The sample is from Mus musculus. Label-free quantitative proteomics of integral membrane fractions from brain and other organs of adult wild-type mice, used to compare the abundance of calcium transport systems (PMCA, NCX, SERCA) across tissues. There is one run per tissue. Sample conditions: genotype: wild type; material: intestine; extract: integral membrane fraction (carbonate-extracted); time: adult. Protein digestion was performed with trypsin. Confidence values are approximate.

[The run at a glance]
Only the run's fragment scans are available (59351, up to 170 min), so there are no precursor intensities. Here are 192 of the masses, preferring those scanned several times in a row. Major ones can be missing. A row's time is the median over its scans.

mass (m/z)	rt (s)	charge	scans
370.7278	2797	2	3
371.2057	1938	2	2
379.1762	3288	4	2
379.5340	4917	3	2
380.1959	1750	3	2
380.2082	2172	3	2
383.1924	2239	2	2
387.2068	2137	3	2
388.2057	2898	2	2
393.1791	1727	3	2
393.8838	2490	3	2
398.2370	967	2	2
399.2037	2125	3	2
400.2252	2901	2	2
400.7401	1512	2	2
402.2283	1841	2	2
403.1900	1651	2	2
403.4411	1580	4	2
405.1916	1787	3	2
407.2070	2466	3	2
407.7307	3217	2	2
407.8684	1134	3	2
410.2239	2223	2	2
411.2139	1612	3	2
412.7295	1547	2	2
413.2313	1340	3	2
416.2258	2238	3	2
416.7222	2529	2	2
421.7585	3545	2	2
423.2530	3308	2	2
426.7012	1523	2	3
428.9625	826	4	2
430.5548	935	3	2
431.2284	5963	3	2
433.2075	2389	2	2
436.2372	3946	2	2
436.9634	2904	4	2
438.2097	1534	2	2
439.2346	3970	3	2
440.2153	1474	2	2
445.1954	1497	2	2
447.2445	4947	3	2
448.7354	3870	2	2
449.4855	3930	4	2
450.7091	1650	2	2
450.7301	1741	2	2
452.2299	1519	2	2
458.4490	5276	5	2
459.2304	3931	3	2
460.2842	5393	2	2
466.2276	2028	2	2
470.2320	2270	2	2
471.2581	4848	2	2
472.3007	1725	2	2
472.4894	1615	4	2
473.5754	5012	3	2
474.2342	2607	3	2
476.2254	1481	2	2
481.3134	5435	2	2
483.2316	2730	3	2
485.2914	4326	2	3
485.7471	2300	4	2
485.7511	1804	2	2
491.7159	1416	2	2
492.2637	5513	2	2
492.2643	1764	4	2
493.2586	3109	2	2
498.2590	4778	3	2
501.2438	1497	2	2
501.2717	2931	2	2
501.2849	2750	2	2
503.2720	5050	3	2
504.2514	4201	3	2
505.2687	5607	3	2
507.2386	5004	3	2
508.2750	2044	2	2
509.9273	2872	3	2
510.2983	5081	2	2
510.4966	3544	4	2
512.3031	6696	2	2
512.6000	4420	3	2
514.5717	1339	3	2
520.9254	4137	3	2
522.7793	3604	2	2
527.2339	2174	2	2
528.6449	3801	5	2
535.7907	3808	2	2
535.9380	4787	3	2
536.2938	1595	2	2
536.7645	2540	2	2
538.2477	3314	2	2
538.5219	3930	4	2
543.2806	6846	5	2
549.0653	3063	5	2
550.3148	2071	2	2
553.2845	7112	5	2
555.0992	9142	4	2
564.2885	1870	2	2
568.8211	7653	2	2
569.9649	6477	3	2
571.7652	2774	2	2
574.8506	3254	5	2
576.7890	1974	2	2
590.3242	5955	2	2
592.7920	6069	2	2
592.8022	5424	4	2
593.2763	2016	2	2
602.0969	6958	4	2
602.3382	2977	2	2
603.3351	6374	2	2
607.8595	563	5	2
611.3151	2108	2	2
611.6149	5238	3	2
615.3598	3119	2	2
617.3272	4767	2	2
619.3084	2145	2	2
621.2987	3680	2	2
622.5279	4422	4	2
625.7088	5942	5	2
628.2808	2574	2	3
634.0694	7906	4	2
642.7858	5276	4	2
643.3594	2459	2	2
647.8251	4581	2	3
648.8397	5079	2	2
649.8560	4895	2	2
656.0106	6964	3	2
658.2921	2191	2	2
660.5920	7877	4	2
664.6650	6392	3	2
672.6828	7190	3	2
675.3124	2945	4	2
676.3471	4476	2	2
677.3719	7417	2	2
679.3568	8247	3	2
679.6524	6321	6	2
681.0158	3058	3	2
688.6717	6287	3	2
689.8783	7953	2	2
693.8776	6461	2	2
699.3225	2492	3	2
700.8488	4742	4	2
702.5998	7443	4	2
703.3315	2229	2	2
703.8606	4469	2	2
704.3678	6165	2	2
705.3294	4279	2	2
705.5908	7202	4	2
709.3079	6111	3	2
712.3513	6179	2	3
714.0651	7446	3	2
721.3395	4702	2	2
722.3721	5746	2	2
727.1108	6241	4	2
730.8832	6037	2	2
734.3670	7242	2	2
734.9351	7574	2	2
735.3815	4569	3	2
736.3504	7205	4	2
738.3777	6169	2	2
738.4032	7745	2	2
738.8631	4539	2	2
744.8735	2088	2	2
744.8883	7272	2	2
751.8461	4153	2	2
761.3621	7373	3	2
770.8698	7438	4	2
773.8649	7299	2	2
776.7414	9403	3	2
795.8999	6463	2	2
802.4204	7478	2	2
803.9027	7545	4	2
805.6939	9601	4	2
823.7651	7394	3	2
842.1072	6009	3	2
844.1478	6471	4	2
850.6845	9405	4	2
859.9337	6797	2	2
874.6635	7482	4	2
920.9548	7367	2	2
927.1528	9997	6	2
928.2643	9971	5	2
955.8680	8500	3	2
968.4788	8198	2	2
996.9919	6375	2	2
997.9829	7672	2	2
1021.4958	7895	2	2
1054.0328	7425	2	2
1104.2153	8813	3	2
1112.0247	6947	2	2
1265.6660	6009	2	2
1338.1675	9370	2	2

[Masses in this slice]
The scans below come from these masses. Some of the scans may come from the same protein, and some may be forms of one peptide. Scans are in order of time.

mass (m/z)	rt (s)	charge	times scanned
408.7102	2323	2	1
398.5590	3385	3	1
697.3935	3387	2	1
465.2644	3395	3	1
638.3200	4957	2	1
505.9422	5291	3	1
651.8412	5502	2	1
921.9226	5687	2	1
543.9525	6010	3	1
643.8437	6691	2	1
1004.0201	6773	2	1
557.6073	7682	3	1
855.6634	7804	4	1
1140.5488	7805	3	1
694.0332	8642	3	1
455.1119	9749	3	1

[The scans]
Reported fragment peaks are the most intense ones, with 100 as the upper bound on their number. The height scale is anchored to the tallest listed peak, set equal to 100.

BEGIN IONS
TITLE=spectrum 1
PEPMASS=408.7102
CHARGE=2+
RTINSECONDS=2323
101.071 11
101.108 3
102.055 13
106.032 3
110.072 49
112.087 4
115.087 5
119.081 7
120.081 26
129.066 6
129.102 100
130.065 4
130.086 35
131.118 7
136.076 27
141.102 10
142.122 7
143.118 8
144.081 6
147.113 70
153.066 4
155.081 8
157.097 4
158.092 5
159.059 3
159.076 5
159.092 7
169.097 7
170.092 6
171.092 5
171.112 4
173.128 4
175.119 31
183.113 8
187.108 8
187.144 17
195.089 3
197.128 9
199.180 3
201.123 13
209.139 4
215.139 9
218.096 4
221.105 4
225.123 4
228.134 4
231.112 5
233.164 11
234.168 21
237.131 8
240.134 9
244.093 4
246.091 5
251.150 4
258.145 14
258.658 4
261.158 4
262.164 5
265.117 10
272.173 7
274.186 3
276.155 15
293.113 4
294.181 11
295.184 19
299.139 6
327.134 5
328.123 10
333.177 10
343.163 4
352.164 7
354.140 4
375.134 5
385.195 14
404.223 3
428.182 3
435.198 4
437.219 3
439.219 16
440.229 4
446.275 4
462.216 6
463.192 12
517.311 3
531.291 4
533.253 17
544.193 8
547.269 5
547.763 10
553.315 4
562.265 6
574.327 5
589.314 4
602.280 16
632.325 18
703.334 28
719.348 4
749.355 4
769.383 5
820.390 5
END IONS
Hits: no peptide assigned
Part of the spectrum fits: LQDVHVAEGEK (3+, m/z 408.88): y1 147.113, y2 276.155, y3 333.177, y4 462.216, y5 533.253, y6 632.325, y7 769.383

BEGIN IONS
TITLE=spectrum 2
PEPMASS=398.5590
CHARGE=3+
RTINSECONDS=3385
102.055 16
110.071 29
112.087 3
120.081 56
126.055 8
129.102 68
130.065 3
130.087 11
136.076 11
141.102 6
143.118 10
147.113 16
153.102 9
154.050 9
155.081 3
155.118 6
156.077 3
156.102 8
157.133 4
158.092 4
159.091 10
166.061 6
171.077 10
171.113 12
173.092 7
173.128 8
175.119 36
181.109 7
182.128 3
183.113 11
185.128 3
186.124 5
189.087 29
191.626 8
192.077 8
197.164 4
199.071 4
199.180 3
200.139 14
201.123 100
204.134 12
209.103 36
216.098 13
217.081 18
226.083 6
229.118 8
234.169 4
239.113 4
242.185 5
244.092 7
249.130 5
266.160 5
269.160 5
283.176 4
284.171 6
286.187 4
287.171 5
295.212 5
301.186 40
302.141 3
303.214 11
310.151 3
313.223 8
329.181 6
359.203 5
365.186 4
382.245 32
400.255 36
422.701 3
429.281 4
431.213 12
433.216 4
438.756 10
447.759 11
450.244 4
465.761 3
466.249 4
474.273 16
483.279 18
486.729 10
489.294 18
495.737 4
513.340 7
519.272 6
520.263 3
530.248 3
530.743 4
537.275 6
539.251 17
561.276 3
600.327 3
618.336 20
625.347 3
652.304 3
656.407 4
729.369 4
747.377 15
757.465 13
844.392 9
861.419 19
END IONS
Hits:
- DIAHTNLKPGK [very strong, 99%]
From: Neutral ceramidase (Asah2, Q9JHE3)
Peaks accounted for:
a2: 201.123
y1-H2O: 129.102
y3: 301.186
imm. H: 110.071
y9++: 483.279
y9-H2O++: 474.273
y1: 147.113
b7-H2O: 747.377
y2: 204.134
y8++: 447.759
y1-NH3: 130.087
y8-H2O++: 438.756
b2: 229.118
internal TNL: 329.181
y2-H2O: 186.124
y3-H2O: 283.176
y4: 429.281
y6: 656.407
internal AHT: 310.151
b6: 652.304

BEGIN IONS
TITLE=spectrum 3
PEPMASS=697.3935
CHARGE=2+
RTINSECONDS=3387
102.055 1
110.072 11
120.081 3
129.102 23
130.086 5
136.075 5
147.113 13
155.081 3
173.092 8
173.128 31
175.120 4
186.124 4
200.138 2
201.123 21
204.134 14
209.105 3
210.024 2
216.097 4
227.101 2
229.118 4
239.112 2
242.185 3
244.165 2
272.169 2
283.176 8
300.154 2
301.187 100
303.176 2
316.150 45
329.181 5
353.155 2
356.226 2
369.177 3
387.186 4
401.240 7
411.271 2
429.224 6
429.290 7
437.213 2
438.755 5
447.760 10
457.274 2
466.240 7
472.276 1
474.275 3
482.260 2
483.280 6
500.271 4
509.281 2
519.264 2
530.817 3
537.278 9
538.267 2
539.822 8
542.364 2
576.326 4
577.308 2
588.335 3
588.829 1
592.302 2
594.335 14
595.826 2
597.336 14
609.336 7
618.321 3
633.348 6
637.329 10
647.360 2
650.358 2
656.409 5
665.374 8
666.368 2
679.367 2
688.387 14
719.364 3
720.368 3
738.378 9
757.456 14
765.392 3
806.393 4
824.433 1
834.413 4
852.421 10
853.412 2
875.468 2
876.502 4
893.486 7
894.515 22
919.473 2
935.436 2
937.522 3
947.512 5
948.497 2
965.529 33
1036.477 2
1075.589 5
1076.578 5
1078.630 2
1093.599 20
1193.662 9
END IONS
Compared with scan 2, the neutral mass is about 200.12 Da heavier. Shared peaks include that scan's y1, y2, y3, y6, y8++ and y9++. Shifted by that mass: that scan's b6 to 852.421 (b8 here).
Hits:
- SIDIAHTNLKPGK [very strong, 99%]
From: Neutral ceramidase (Asah2, Q9JHE3)
Peaks accounted for:
y3: 301.187
b3: 316.150
a2: 173.128
y1-H2O: 129.102
y8: 894.515
b2: 201.123
b10: 1093.599
precursor-H2O++: 688.387
y2: 204.134
y11++: 597.336
y7: 757.456
y1: 147.113
imm. H: 110.072
b6: 637.329
y8++: 447.760
b8: 852.421
y11: 1193.662
b7: 738.378
y3-H2O: 283.176
y10++: 539.822
a6: 609.336
internal HTNL: 466.240
y9++: 483.280
y8-H2O++: 438.755
b10-NH3: 1076.578
y6: 656.409
b10-H2O: 1075.589
internal TNL: 329.181
y1-NH3: 130.086
internal ID: 229.118
b5: 500.271
internal TN: 216.097
y2-H2O: 186.124
b8-H2O: 834.413
y8-H2O: 876.502
internal AH: 209.105
y11-H2O++: 588.335
b7-H2O: 720.368
internal PG: 155.081
y9-H2O++: 474.275
y10-H2O++: 530.817
internal LK: 242.185
internal HT: 239.112
y10: 1078.630
internal HTN: 353.155
b11++: 595.826
internal DIAH: 437.213
internal DIA: 300.154
y5: 542.364
b5-H2O: 482.260
internal TNLK: 457.274
internal NLK: 356.226
y4-H2O: 411.271
a5: 472.276

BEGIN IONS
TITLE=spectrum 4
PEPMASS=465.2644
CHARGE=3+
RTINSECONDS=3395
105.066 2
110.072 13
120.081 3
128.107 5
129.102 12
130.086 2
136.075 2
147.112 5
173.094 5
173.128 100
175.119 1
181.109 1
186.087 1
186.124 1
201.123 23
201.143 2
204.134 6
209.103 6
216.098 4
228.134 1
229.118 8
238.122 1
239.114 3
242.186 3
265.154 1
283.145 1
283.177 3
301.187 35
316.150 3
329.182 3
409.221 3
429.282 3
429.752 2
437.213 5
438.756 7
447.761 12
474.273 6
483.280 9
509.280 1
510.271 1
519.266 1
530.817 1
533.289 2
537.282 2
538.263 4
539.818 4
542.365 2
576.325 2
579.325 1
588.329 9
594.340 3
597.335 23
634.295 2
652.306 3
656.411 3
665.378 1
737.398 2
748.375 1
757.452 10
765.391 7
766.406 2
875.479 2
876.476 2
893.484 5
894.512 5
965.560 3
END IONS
Same neutral mass as scan 3, in a different charge state and at about the same time. Recurring here: that scan's y5, y6, y7, y8, y8++, y9++, y10++ and y11++.
Hits:
- SIDIAHTNLKPGK [very strong, 99%]
From: Neutral ceramidase (Asah2, Q9JHE3)
Peaks accounted for:
a2: 173.128
y3: 301.187
y11++: 597.335
b2: 201.123
imm. H: 110.072
y8++: 447.761
y1-H2O: 129.102
y7: 757.452
y9++: 483.280
y11-H2O++: 588.329
internal ID: 229.118
y8-H2O++: 438.756
y2: 204.134
internal AH: 209.103
y9-H2O++: 474.273
internal DIAH: 437.213
y1: 147.112
y8: 894.512
y10++: 539.818
internal TN: 216.098
y6: 656.411
y3-H2O: 283.177
internal TNL: 329.182
y9: 965.560
internal HT: 239.114
internal LK: 242.186
y4: 429.282
b3: 316.150
y1-NH3: 130.086
y5: 542.365
y2-H2O: 186.124
internal AH-CO: 181.109
y10-H2O++: 530.817
internal NL: 228.134

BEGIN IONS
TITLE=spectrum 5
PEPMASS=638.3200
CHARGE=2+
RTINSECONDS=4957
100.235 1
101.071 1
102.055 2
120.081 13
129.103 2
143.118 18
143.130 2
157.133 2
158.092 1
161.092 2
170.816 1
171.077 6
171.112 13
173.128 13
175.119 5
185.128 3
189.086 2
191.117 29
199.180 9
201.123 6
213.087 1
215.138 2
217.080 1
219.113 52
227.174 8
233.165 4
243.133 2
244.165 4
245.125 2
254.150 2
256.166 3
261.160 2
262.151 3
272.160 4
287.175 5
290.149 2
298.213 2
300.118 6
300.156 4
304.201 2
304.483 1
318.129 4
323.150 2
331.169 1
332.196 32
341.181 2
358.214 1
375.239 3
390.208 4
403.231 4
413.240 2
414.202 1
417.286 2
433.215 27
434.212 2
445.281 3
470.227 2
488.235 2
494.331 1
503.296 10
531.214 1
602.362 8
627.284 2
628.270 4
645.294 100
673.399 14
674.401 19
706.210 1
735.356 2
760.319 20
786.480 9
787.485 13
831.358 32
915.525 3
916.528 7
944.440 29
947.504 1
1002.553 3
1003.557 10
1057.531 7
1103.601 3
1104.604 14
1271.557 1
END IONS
Hits:
- AFILADPDGSNR [very strong, 98%]
From: Neutral ceramidase (Asah2, Q9JHE3)
Peaks accounted for:
y6: 645.294
b2: 219.113
b3: 332.196
y8: 831.358
y9: 944.440
a2: 191.117
y4: 433.215
y7: 760.319
imm. F: 120.081
internal IL-CO: 199.180
internal IL: 227.174
y10: 1057.531
y1: 175.119
y6-NH3: 628.270
internal LAD: 300.156
internal FI-CO: 233.165
internal LA: 185.128
b4: 445.281
internal ILA: 298.213
y6++: 323.150
internal LA-CO: 157.133
internal FI: 261.160
internal ILAD: 413.240
a3: 304.201
y6-H2O: 627.284
a4: 417.286
y1-NH3: 158.092
y5-NH3: 531.214
internal DP: 213.087
Further peaks fit a co-eluting peptide: AVTSEIAVLQSR (2+, m/z 637.36): b2 171.112, y2 262.151, b3 272.160, y3 390.208, b5 488.235, y4 503.296, y5 602.362, y6 673.399, y7 786.480, y8 915.525, y9 1002.553, y10 1103.601

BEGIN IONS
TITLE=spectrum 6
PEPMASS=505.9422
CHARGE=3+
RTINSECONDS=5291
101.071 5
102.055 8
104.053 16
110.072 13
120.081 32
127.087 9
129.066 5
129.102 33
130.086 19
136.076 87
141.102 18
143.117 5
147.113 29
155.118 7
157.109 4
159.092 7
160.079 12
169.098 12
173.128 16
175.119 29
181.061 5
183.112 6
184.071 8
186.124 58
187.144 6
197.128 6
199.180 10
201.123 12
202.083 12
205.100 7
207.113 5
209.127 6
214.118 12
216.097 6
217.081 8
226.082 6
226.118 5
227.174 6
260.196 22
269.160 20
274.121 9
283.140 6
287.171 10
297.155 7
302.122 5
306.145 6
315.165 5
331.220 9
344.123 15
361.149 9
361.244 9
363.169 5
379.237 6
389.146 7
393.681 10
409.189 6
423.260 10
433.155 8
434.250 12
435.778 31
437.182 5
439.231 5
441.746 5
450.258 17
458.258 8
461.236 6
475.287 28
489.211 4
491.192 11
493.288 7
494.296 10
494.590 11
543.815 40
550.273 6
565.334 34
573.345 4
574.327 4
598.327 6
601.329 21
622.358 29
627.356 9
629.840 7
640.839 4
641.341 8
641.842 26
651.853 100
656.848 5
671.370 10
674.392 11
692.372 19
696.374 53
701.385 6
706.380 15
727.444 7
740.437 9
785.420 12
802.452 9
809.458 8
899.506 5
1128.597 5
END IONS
Hits:
- NVTDTDILALERR [very strong, 99%]
From: Golgi pH regulator (Gpr89, Q8BS95)
Peaks accounted for:
y11++: 651.853
a2: 186.124
y9++: 543.815
y7++: 435.778
y1: 175.119
y10++: 601.329
b2: 214.118
a3: 287.171
y6-NH3: 740.437
y2: 331.220
y5-NH3: 627.356
internal TDTD: 433.155
imm. E: 102.055
b3-H2O: 297.155
y8++: 493.288
y6++: 379.237
y12++: 701.385
b3: 315.165
y4: 573.345
y1-H2O: 157.109
Further peaks fit a co-eluting peptide: GGSLMAAYLK (2+, m/z 505.77): y1 147.113, b3 202.083, y2 260.196, y3 423.260, y4 494.296, y5 565.334, y6 696.374, y7 809.458

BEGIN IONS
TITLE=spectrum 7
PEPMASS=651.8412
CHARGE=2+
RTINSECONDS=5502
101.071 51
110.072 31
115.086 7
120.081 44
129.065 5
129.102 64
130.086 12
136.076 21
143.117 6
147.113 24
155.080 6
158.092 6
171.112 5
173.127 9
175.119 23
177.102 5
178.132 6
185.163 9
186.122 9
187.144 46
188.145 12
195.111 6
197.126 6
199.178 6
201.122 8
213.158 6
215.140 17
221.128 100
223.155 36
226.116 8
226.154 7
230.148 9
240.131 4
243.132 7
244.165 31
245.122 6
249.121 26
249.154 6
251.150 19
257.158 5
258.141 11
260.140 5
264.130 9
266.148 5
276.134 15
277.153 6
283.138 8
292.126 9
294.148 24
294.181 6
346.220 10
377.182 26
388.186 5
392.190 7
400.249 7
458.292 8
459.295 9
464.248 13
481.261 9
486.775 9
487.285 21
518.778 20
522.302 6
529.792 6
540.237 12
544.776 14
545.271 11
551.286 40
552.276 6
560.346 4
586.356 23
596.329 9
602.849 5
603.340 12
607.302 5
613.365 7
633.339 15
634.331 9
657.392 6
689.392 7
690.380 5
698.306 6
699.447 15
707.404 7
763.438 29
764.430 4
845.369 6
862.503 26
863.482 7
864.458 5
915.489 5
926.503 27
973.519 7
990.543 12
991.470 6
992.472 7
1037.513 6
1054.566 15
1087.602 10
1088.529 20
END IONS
Hits:
- TFQYIVSGIM[Oxidation]K [very strong, 99%]
From: Neutral ceramidase (Asah2, Q9JHE3)
Peaks accounted for:
a2: 221.128
y1-H2O: 129.102
imm. Q: 101.071
imm. F: 120.081
y5: 551.286
y7: 763.438
y8: 926.503
b3: 377.182
b2: 249.121
y8-CH4SO: 862.503
y2: 294.148
y1: 147.113
y6-CH4SO: 586.356
imm. Y: 136.076
y5-CH4SO: 487.285
y9-H2O++: 518.778
y9: 1054.566
y4: 464.248
y1-NH3: 130.086
y2-CH4SO: 230.148

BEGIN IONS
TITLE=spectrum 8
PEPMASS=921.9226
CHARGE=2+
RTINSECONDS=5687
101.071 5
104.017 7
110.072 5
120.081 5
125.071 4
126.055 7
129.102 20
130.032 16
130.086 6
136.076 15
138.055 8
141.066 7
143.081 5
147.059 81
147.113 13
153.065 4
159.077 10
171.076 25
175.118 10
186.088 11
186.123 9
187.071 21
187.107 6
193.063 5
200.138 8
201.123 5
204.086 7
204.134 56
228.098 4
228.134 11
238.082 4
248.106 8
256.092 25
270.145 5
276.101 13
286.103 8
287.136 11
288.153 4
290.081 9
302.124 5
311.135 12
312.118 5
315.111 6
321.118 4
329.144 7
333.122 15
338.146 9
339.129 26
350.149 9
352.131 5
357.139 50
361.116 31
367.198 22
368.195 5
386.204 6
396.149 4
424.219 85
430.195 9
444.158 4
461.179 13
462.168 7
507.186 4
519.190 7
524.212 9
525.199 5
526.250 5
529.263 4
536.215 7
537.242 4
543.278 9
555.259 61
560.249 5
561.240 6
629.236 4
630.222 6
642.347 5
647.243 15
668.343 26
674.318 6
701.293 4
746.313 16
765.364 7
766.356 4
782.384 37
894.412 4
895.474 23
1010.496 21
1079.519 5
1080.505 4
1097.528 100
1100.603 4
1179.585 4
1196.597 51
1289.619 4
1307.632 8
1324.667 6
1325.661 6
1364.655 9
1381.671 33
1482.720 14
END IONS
Hits:
- ADC[Propionamide]TGQVSDINLMGYGK [strong, 90%]
From: Neutral ceramidase (Asah2, Q9JHE3)
Peaks accounted for:
y10: 1097.528
y4: 424.219
y5: 555.259
y2: 204.134
y11: 1196.597
y7: 782.384
y13: 1381.671
b3: 361.116
y6: 668.343
y8: 895.474
y3: 367.198
b2: 187.071
y9: 1010.496
y1-H2O: 129.102
b7: 746.313
b6: 647.243
a3: 333.122
imm. Y: 136.076
y14: 1482.720
internal C[Propionamide]T: 276.101
y1: 147.113
internal C[Propionamide]TGQ: 461.179
internal TGQ: 287.136
internal QV: 228.134
internal GQ: 186.088
a2: 159.077
internal DC[Propionamide]: 290.081
y13-NH3: 1364.655
y2-H2O: 186.123
internal QVSD: 430.195
internal C[Propionamide]T-CO: 248.106
internal QV-CO: 200.138
y12-NH3: 1307.632
b4: 462.168
y7-NH3: 765.364
b5: 519.190
internal TGQV: 386.204
y12 isotope: 1325.661
y1-NH3: 130.086
y12: 1324.667
y2-NH3: 187.107
b6-NH3: 630.222
y10-H2O: 1079.519
imm. Q: 101.071
internal MGY: 352.131
b6-H2O: 629.236
y10-NH3: 1080.505
b4-H2O: 444.158
y11-NH3: 1179.585

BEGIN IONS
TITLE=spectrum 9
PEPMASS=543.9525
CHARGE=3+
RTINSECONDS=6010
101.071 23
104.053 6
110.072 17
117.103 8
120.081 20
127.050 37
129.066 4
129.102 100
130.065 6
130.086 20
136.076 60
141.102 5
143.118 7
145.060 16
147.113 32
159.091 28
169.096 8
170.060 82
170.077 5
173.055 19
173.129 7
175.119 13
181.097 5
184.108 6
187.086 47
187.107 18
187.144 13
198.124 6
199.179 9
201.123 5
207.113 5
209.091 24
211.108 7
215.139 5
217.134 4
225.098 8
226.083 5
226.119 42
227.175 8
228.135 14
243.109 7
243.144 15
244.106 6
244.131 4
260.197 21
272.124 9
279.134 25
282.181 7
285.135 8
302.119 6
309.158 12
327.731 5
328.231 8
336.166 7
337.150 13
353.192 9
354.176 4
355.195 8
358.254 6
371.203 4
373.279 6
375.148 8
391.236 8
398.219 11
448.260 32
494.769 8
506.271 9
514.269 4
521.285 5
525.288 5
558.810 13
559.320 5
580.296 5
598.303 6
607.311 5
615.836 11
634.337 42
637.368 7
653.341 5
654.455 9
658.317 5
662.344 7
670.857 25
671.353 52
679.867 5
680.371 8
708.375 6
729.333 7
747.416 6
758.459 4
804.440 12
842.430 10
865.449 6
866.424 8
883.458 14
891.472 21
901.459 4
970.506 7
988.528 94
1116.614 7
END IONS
Hits:
- GDVQNKPSGLWGMLK [very strong, 99%]
From: Golgi pH regulator (Gpr89, Q8BS95)
Peaks accounted for:
y1-H2O: 129.102
y9: 988.528
y12-NH3++: 671.353
y5: 634.337
y1: 147.113
y4: 448.260
imm. W: 159.091
y12-H2O++: 670.857
imm. Q: 101.071
y2: 260.197
y8: 891.472
y1-NH3: 130.086
b2: 173.055
a2: 145.060
y10++: 558.810
y7: 804.440
y5-NH3++: 309.158
y11++: 615.836
b3: 272.124
y9++: 494.769
internal WGM: 375.148
y12++ isotope: 680.371
y3: 391.236
internal PSGL: 355.195
y9-H2O: 970.506
y10: 1116.614
y6: 747.416
imm. M: 104.053
y12++: 679.867
internal QNK: 371.203
a3: 244.131

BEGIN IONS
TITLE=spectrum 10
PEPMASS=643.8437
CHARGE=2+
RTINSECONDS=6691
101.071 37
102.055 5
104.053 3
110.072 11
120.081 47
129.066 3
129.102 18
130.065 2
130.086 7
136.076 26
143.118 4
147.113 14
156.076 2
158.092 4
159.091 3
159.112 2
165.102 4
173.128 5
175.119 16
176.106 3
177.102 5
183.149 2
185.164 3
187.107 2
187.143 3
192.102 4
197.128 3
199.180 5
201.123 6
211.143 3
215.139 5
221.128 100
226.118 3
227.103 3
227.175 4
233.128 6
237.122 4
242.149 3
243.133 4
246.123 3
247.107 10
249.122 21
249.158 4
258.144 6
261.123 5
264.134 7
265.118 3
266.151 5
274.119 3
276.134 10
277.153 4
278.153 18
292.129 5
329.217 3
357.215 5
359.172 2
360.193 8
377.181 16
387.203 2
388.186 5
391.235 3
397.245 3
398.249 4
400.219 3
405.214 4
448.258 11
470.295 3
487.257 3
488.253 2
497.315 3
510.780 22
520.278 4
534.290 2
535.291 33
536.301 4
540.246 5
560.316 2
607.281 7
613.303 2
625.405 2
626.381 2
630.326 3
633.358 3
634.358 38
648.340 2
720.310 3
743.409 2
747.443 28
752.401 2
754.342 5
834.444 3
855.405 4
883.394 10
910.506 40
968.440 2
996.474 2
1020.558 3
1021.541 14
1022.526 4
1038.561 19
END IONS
Compared with scan 7, the neutral mass is about 15.99 Da lighter. Recurring here: scan 7's b2, b3 and y1. Moved by the same mass: scan 7's y2 to 278.153, y4 to 448.258, y5 to 535.291, y7 to 747.443, y8 to 910.506.
Hits:
- TFQYIVSGIMK [very strong, 99%]
From: Neutral ceramidase (Asah2, Q9JHE3)
Peaks accounted for:
a2: 221.128
imm. F: 120.081
y8: 910.506
y6: 634.358
imm. Q: 101.071
y5: 535.291
y7: 747.443
imm. Y: 136.076
y9-H2O++: 510.780
b2: 249.122
y9: 1038.561
y1-H2O: 129.102
y2: 278.153
b3: 377.181
y1: 147.113
y9-NH3: 1021.541
y4: 448.258
internal FQ: 276.134
y1-NH3: 130.086
internal QY-CO: 264.134
internal SGI: 258.144
internal QY: 292.129
b4: 540.246
internal IVSG: 357.215
internal QYI: 405.214
internal YI-CO: 249.158
internal YI: 277.153
y9-H2O: 1020.558
y3: 391.235
imm. M: 104.053
b3-H2O: 359.172
internal VS-CO: 159.112
b6: 752.401
internal VS: 187.107

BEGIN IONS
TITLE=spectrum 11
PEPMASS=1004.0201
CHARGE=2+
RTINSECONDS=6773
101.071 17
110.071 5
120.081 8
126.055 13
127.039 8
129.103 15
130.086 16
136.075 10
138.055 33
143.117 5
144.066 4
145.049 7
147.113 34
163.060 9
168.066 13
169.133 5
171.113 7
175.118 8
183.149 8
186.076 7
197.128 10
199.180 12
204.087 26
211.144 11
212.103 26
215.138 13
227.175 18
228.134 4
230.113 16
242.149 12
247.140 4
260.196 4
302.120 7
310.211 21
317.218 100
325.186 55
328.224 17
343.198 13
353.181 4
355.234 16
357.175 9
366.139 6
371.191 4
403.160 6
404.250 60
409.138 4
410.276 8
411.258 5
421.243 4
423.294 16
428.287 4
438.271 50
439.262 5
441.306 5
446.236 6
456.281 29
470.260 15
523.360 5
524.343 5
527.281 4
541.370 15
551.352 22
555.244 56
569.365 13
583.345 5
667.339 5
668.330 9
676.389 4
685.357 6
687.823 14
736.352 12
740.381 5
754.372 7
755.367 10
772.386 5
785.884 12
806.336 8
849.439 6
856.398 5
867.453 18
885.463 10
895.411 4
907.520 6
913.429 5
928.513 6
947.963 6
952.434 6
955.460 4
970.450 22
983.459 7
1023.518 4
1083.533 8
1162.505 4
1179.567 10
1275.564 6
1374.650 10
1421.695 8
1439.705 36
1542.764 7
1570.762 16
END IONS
Hits: unknown

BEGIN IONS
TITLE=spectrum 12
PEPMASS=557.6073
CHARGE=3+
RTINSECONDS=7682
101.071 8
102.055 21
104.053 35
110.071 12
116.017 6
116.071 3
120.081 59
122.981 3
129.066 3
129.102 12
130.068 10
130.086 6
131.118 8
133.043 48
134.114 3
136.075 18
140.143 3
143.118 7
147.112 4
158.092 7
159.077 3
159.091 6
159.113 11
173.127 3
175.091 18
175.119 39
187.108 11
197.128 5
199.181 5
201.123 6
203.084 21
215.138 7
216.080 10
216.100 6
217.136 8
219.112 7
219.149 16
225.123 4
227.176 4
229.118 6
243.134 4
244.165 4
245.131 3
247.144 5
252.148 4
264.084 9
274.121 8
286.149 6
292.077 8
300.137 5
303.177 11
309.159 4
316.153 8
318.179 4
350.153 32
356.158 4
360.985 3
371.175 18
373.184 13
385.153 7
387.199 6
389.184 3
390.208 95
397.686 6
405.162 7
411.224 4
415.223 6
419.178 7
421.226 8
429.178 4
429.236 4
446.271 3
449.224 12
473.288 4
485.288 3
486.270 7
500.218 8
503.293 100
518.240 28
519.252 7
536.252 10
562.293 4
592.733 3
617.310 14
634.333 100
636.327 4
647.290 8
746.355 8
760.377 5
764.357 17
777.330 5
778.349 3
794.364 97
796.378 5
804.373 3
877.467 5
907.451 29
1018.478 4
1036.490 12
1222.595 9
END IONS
Hits:
- MAFVSVELC[Carbamidomethyl]MISQR [very strong, 99%]
From: Neutral ceramidase (Asah2, Q9JHE3)
Peaks accounted for:
y5: 634.333
y4: 503.293
y6: 794.364
y3: 390.208
imm. F: 120.081
imm. C(cam): 133.043
y1: 175.119
imm. M: 104.053
b3: 350.153
y7: 907.451
b5-H2O: 518.240
b2: 203.084
imm. E: 102.055
a2: 175.091
b7: 764.357
internal FV-CO: 219.149
b6-H2O: 617.310
y3-NH3: 373.184
y8: 1036.490
b4: 449.224
internal VS-CO: 159.113
y2: 303.177
internal VS: 187.108
b5: 536.252
internal C[Carbamidomethyl]M-CO: 264.084
y10: 1222.595
internal C[Carbamidomethyl]M: 292.077
a4: 421.226
b7-H2O: 746.355
internal MI-CO: 217.136
internal LC[Carbamidomethyl]: 274.121
imm. Q: 101.071
internal AF: 219.112
internal LC[Carbamidomethyl]M: 405.162
y4-NH3: 486.270
internal EL-CO: 215.138
y1-NH3: 158.092
y2-NH3: 286.149
internal IS: 201.123
y6++: 397.686
internal VE: 229.118
y6-NH3: 777.330
internal FV: 247.144
y4++: 252.148
internal AFV: 318.179
internal SVEL: 429.236
y8-H2O: 1018.478
y5-NH3++: 309.159
internal EL-H2O: 225.123
internal EL: 243.134
internal IS-CO: 173.127
internal MI: 245.131

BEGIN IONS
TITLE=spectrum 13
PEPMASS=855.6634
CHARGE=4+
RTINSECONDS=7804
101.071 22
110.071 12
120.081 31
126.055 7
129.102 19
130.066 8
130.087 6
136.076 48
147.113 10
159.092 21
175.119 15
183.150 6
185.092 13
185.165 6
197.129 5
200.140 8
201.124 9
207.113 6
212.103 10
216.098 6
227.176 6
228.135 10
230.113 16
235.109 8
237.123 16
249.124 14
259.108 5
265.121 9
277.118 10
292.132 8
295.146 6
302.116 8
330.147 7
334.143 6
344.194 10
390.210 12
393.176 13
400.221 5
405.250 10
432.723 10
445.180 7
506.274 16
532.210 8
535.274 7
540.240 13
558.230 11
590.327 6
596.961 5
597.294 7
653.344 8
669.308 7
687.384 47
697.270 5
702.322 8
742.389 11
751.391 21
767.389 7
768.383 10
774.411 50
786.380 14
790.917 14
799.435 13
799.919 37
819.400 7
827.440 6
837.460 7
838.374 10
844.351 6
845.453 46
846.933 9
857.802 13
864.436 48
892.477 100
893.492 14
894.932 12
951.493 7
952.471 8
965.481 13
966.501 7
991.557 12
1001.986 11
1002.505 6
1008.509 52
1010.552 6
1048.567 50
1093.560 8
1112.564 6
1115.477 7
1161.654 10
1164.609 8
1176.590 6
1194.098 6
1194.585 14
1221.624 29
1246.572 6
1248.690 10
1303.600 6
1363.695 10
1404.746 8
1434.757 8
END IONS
Hits:
- DSGNHWFSTTLGSTTTQPPPITQTPNFPSFR [strong, 90%]
From: Neutral ceramidase (Asah2, Q9JHE3)
Peaks accounted for:
y7: 864.436
y14++: 799.919
imm. F: 120.081
imm. Q: 101.071
imm. W: 159.092
y13++: 751.391
y4: 506.274
y1: 175.119
y14-H2O++: 790.917
y10: 1194.585
y8: 965.481
imm. H: 110.071
y13-H2O++: 742.389
b10-H2O++: 558.230
internal PPPI: 405.250
b16-H2O++: 838.374
y7++: 432.723
y9: 1093.560
y12: 1404.746
y5: 653.344
y6: 767.389
b11: 1246.572
y10-H2O: 1176.590
b7: 844.351
b6: 697.270
Further peaks fit a co-eluting peptide: EFADSLGVPFLETSAK (2+, m/z 855.93): y1 147.113, b2 277.118, y5 535.274, y8 892.477, y10 1048.567, y11 1161.654, y12 1248.690, y14 1434.757

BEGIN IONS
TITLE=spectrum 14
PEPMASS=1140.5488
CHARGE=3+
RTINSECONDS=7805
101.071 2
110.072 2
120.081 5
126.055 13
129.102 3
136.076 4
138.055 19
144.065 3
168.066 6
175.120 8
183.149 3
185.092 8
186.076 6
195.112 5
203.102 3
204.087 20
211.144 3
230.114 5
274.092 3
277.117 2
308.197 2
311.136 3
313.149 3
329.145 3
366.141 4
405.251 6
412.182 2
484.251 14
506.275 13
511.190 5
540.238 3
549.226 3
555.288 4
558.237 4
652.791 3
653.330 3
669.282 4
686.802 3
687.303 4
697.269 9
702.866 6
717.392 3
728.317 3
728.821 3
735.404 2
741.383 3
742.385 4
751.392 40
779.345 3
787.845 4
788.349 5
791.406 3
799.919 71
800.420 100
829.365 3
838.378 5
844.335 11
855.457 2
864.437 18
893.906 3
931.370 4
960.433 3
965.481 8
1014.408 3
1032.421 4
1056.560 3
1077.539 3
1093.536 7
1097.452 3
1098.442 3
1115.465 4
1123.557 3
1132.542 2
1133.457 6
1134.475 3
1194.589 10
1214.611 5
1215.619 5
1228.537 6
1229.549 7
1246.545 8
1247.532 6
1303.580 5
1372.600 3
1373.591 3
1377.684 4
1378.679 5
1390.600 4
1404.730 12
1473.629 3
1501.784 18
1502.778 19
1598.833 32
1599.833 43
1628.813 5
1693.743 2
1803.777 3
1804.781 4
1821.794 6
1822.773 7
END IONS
The same neutral mass as scan 13, at another charge and at about the same time. Recurring here: scan 13's y5, y7, y8, y9, y10, y12, y13++ and y14++.
Hits:
- DSGNHWFSTTLGSTTTQPPPITQTPNFPSFR [very strong, 99%]
From: Neutral ceramidase (Asah2, Q9JHE3)
Peaks accounted for:
y14++ isotope: 800.420
y14++: 799.919
y14 isotope: 1599.833
y13++: 751.392
y14: 1598.833
y13 isotope: 1502.778
y7: 864.437
y13: 1501.784
y4: 506.275
y12: 1404.730
b7: 844.335
y10: 1194.589
b6: 697.269
y1: 175.120
y8: 965.481
internal PS: 185.092
b11: 1246.545
y9: 1093.536
b11-H2O isotope: 1229.549
b17: 1821.794
b11-H2O: 1228.537
b10: 1133.457
internal PPPI: 405.251
y12++: 702.866
internal TQ: 230.114
internal PP: 195.112
imm. F: 120.081
b12: 1303.580
b16-H2O++: 838.378
b5: 511.190
b15-NH3++: 788.349
b15-H2O++: 787.845
b10-H2O++: 558.237
b13: 1390.600
y13-H2O++: 742.385
b8: 931.370
b13-H2O++ isotope: 687.303
b10-H2O: 1115.465
b17-NH3: 1804.781
b9: 1032.421
internal PI-CO: 183.149
internal TT: 203.102
y14-NH3++: 791.406
b17-H2O: 1803.777
b13-NH3: 1373.591
y5: 653.330
b9-H2O: 1014.408
b14-H2O: 1473.629
b13-H2O++: 686.802
b13-H2O: 1372.600
internal TPN: 313.149
internal PI: 211.144
imm. Q: 101.071
internal PPI: 308.197
b16: 1693.743
imm. H: 110.072

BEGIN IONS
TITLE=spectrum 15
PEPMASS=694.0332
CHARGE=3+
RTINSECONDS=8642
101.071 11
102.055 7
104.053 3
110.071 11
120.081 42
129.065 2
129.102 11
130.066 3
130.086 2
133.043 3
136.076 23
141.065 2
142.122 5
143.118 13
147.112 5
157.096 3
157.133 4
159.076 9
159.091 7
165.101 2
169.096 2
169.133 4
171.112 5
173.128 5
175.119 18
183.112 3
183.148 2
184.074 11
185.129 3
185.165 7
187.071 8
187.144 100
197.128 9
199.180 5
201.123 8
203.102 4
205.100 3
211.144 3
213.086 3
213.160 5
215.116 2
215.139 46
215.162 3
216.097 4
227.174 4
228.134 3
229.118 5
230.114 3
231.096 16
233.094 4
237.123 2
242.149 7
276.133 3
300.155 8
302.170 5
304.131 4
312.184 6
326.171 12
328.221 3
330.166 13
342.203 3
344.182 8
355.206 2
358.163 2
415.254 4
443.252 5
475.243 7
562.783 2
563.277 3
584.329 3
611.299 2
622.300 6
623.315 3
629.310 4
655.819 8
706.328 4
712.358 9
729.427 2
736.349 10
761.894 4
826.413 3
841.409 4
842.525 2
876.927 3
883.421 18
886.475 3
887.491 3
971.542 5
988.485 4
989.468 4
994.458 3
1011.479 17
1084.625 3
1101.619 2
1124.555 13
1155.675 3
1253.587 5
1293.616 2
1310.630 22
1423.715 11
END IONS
Hits:
- TIITEVLGELQFNFYHR [very strong, 99%]
From: Golgi pH regulator (Gpr89, Q8BS95)
Peaks accounted for:
a2: 187.144
b2: 215.139
imm. F: 120.081
imm. Y: 136.076
y10: 1310.630
y6: 883.421
y1: 175.119
y7: 1011.479
internal TE: 231.096
y8: 1124.555
internal LG-CO: 143.118
internal TEV: 330.166
internal ITE-H2O: 326.171
imm. Q: 101.071
y11: 1423.715
imm. H: 110.071
y5: 736.349
y11++: 712.358
b2-H2O: 197.128
internal GE-CO: 159.076
internal LGE: 300.155
internal GE: 187.071
y10++: 655.819
internal EV-CO: 201.123
internal ITE: 344.182
y3: 475.243
internal VL-CO: 185.165
imm. E: 102.055
internal LQ: 242.149
y4: 622.300
internal ITEV: 443.252
internal VL: 213.160
y9: 1253.587
internal EV: 229.118
internal LG: 171.112
internal II-CO: 199.180
internal TE-CO: 203.102
internal II: 227.174
y12++: 761.894
b3: 328.221
internal QF: 276.133
y14++: 876.927
y7-NH3: 994.458
y13++: 826.413
internal EVL: 342.203
internal TE-H2O: 213.086
y8++: 562.783
y10-NH3: 1293.616

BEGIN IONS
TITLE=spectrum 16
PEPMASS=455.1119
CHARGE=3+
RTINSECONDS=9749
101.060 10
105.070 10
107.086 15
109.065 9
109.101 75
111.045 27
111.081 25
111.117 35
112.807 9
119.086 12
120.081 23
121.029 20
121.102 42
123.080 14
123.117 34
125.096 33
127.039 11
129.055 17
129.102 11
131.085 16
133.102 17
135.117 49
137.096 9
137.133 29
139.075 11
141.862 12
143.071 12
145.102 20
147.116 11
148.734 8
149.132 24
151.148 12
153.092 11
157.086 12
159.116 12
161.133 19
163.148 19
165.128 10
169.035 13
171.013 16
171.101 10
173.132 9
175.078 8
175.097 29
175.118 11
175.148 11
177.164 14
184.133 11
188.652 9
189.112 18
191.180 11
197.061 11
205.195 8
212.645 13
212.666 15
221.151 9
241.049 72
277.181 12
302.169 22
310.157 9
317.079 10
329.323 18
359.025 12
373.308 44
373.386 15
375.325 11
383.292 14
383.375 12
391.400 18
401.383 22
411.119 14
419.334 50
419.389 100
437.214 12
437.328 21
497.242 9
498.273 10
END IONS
Hits: no peptide assigned

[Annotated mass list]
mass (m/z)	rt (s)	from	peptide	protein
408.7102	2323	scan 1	unlabelled	-
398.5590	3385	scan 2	DIAHTNLKPGK	Asah2
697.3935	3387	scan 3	SIDIAHTNLKPGK	Asah2
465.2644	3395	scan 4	SIDIAHTNLKPGK	Asah2
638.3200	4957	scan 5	AFILADPDGSNR	Asah2
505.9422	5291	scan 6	NVTDTDILALERR	Gpr89
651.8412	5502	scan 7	TFQYIVSGIM[Oxidation]K	Asah2
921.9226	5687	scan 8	ADC[Propionamide]TGQVSDINLMGYGK	Asah2
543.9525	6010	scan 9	GDVQNKPSGLWGMLK	Gpr89
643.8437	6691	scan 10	TFQYIVSGIMK	Asah2
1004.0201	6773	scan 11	unlabelled	-
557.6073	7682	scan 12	MAFVSVELC[Carbamidomethyl]MISQR	Asah2
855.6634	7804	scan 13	DSGNHWFSTTLGSTTTQPPPITQTPNFPSFR	Asah2
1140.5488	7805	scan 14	DSGNHWFSTTLGSTTTQPPPITQTPNFPSFR	Asah2
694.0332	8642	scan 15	TIITEVLGELQFNFYHR	Gpr89
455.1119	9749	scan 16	unlabelled	-

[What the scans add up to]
- Scans 2, 3, 4, 5, 7, 8, 10, 12, 13 and 14: 7 peptides of Neutral ceramidase (Asah2, Q9JHE3). These scans cover residues 43-73, 85-101, 117-142 and 195-218 of its 756 residues.
- Scans 6, 9 and 15: 3 peptides of Golgi pH regulator (Gpr89, Q8BS95). These scans cover residues 180-192, 218-232 and 408-424 of its 455 residues.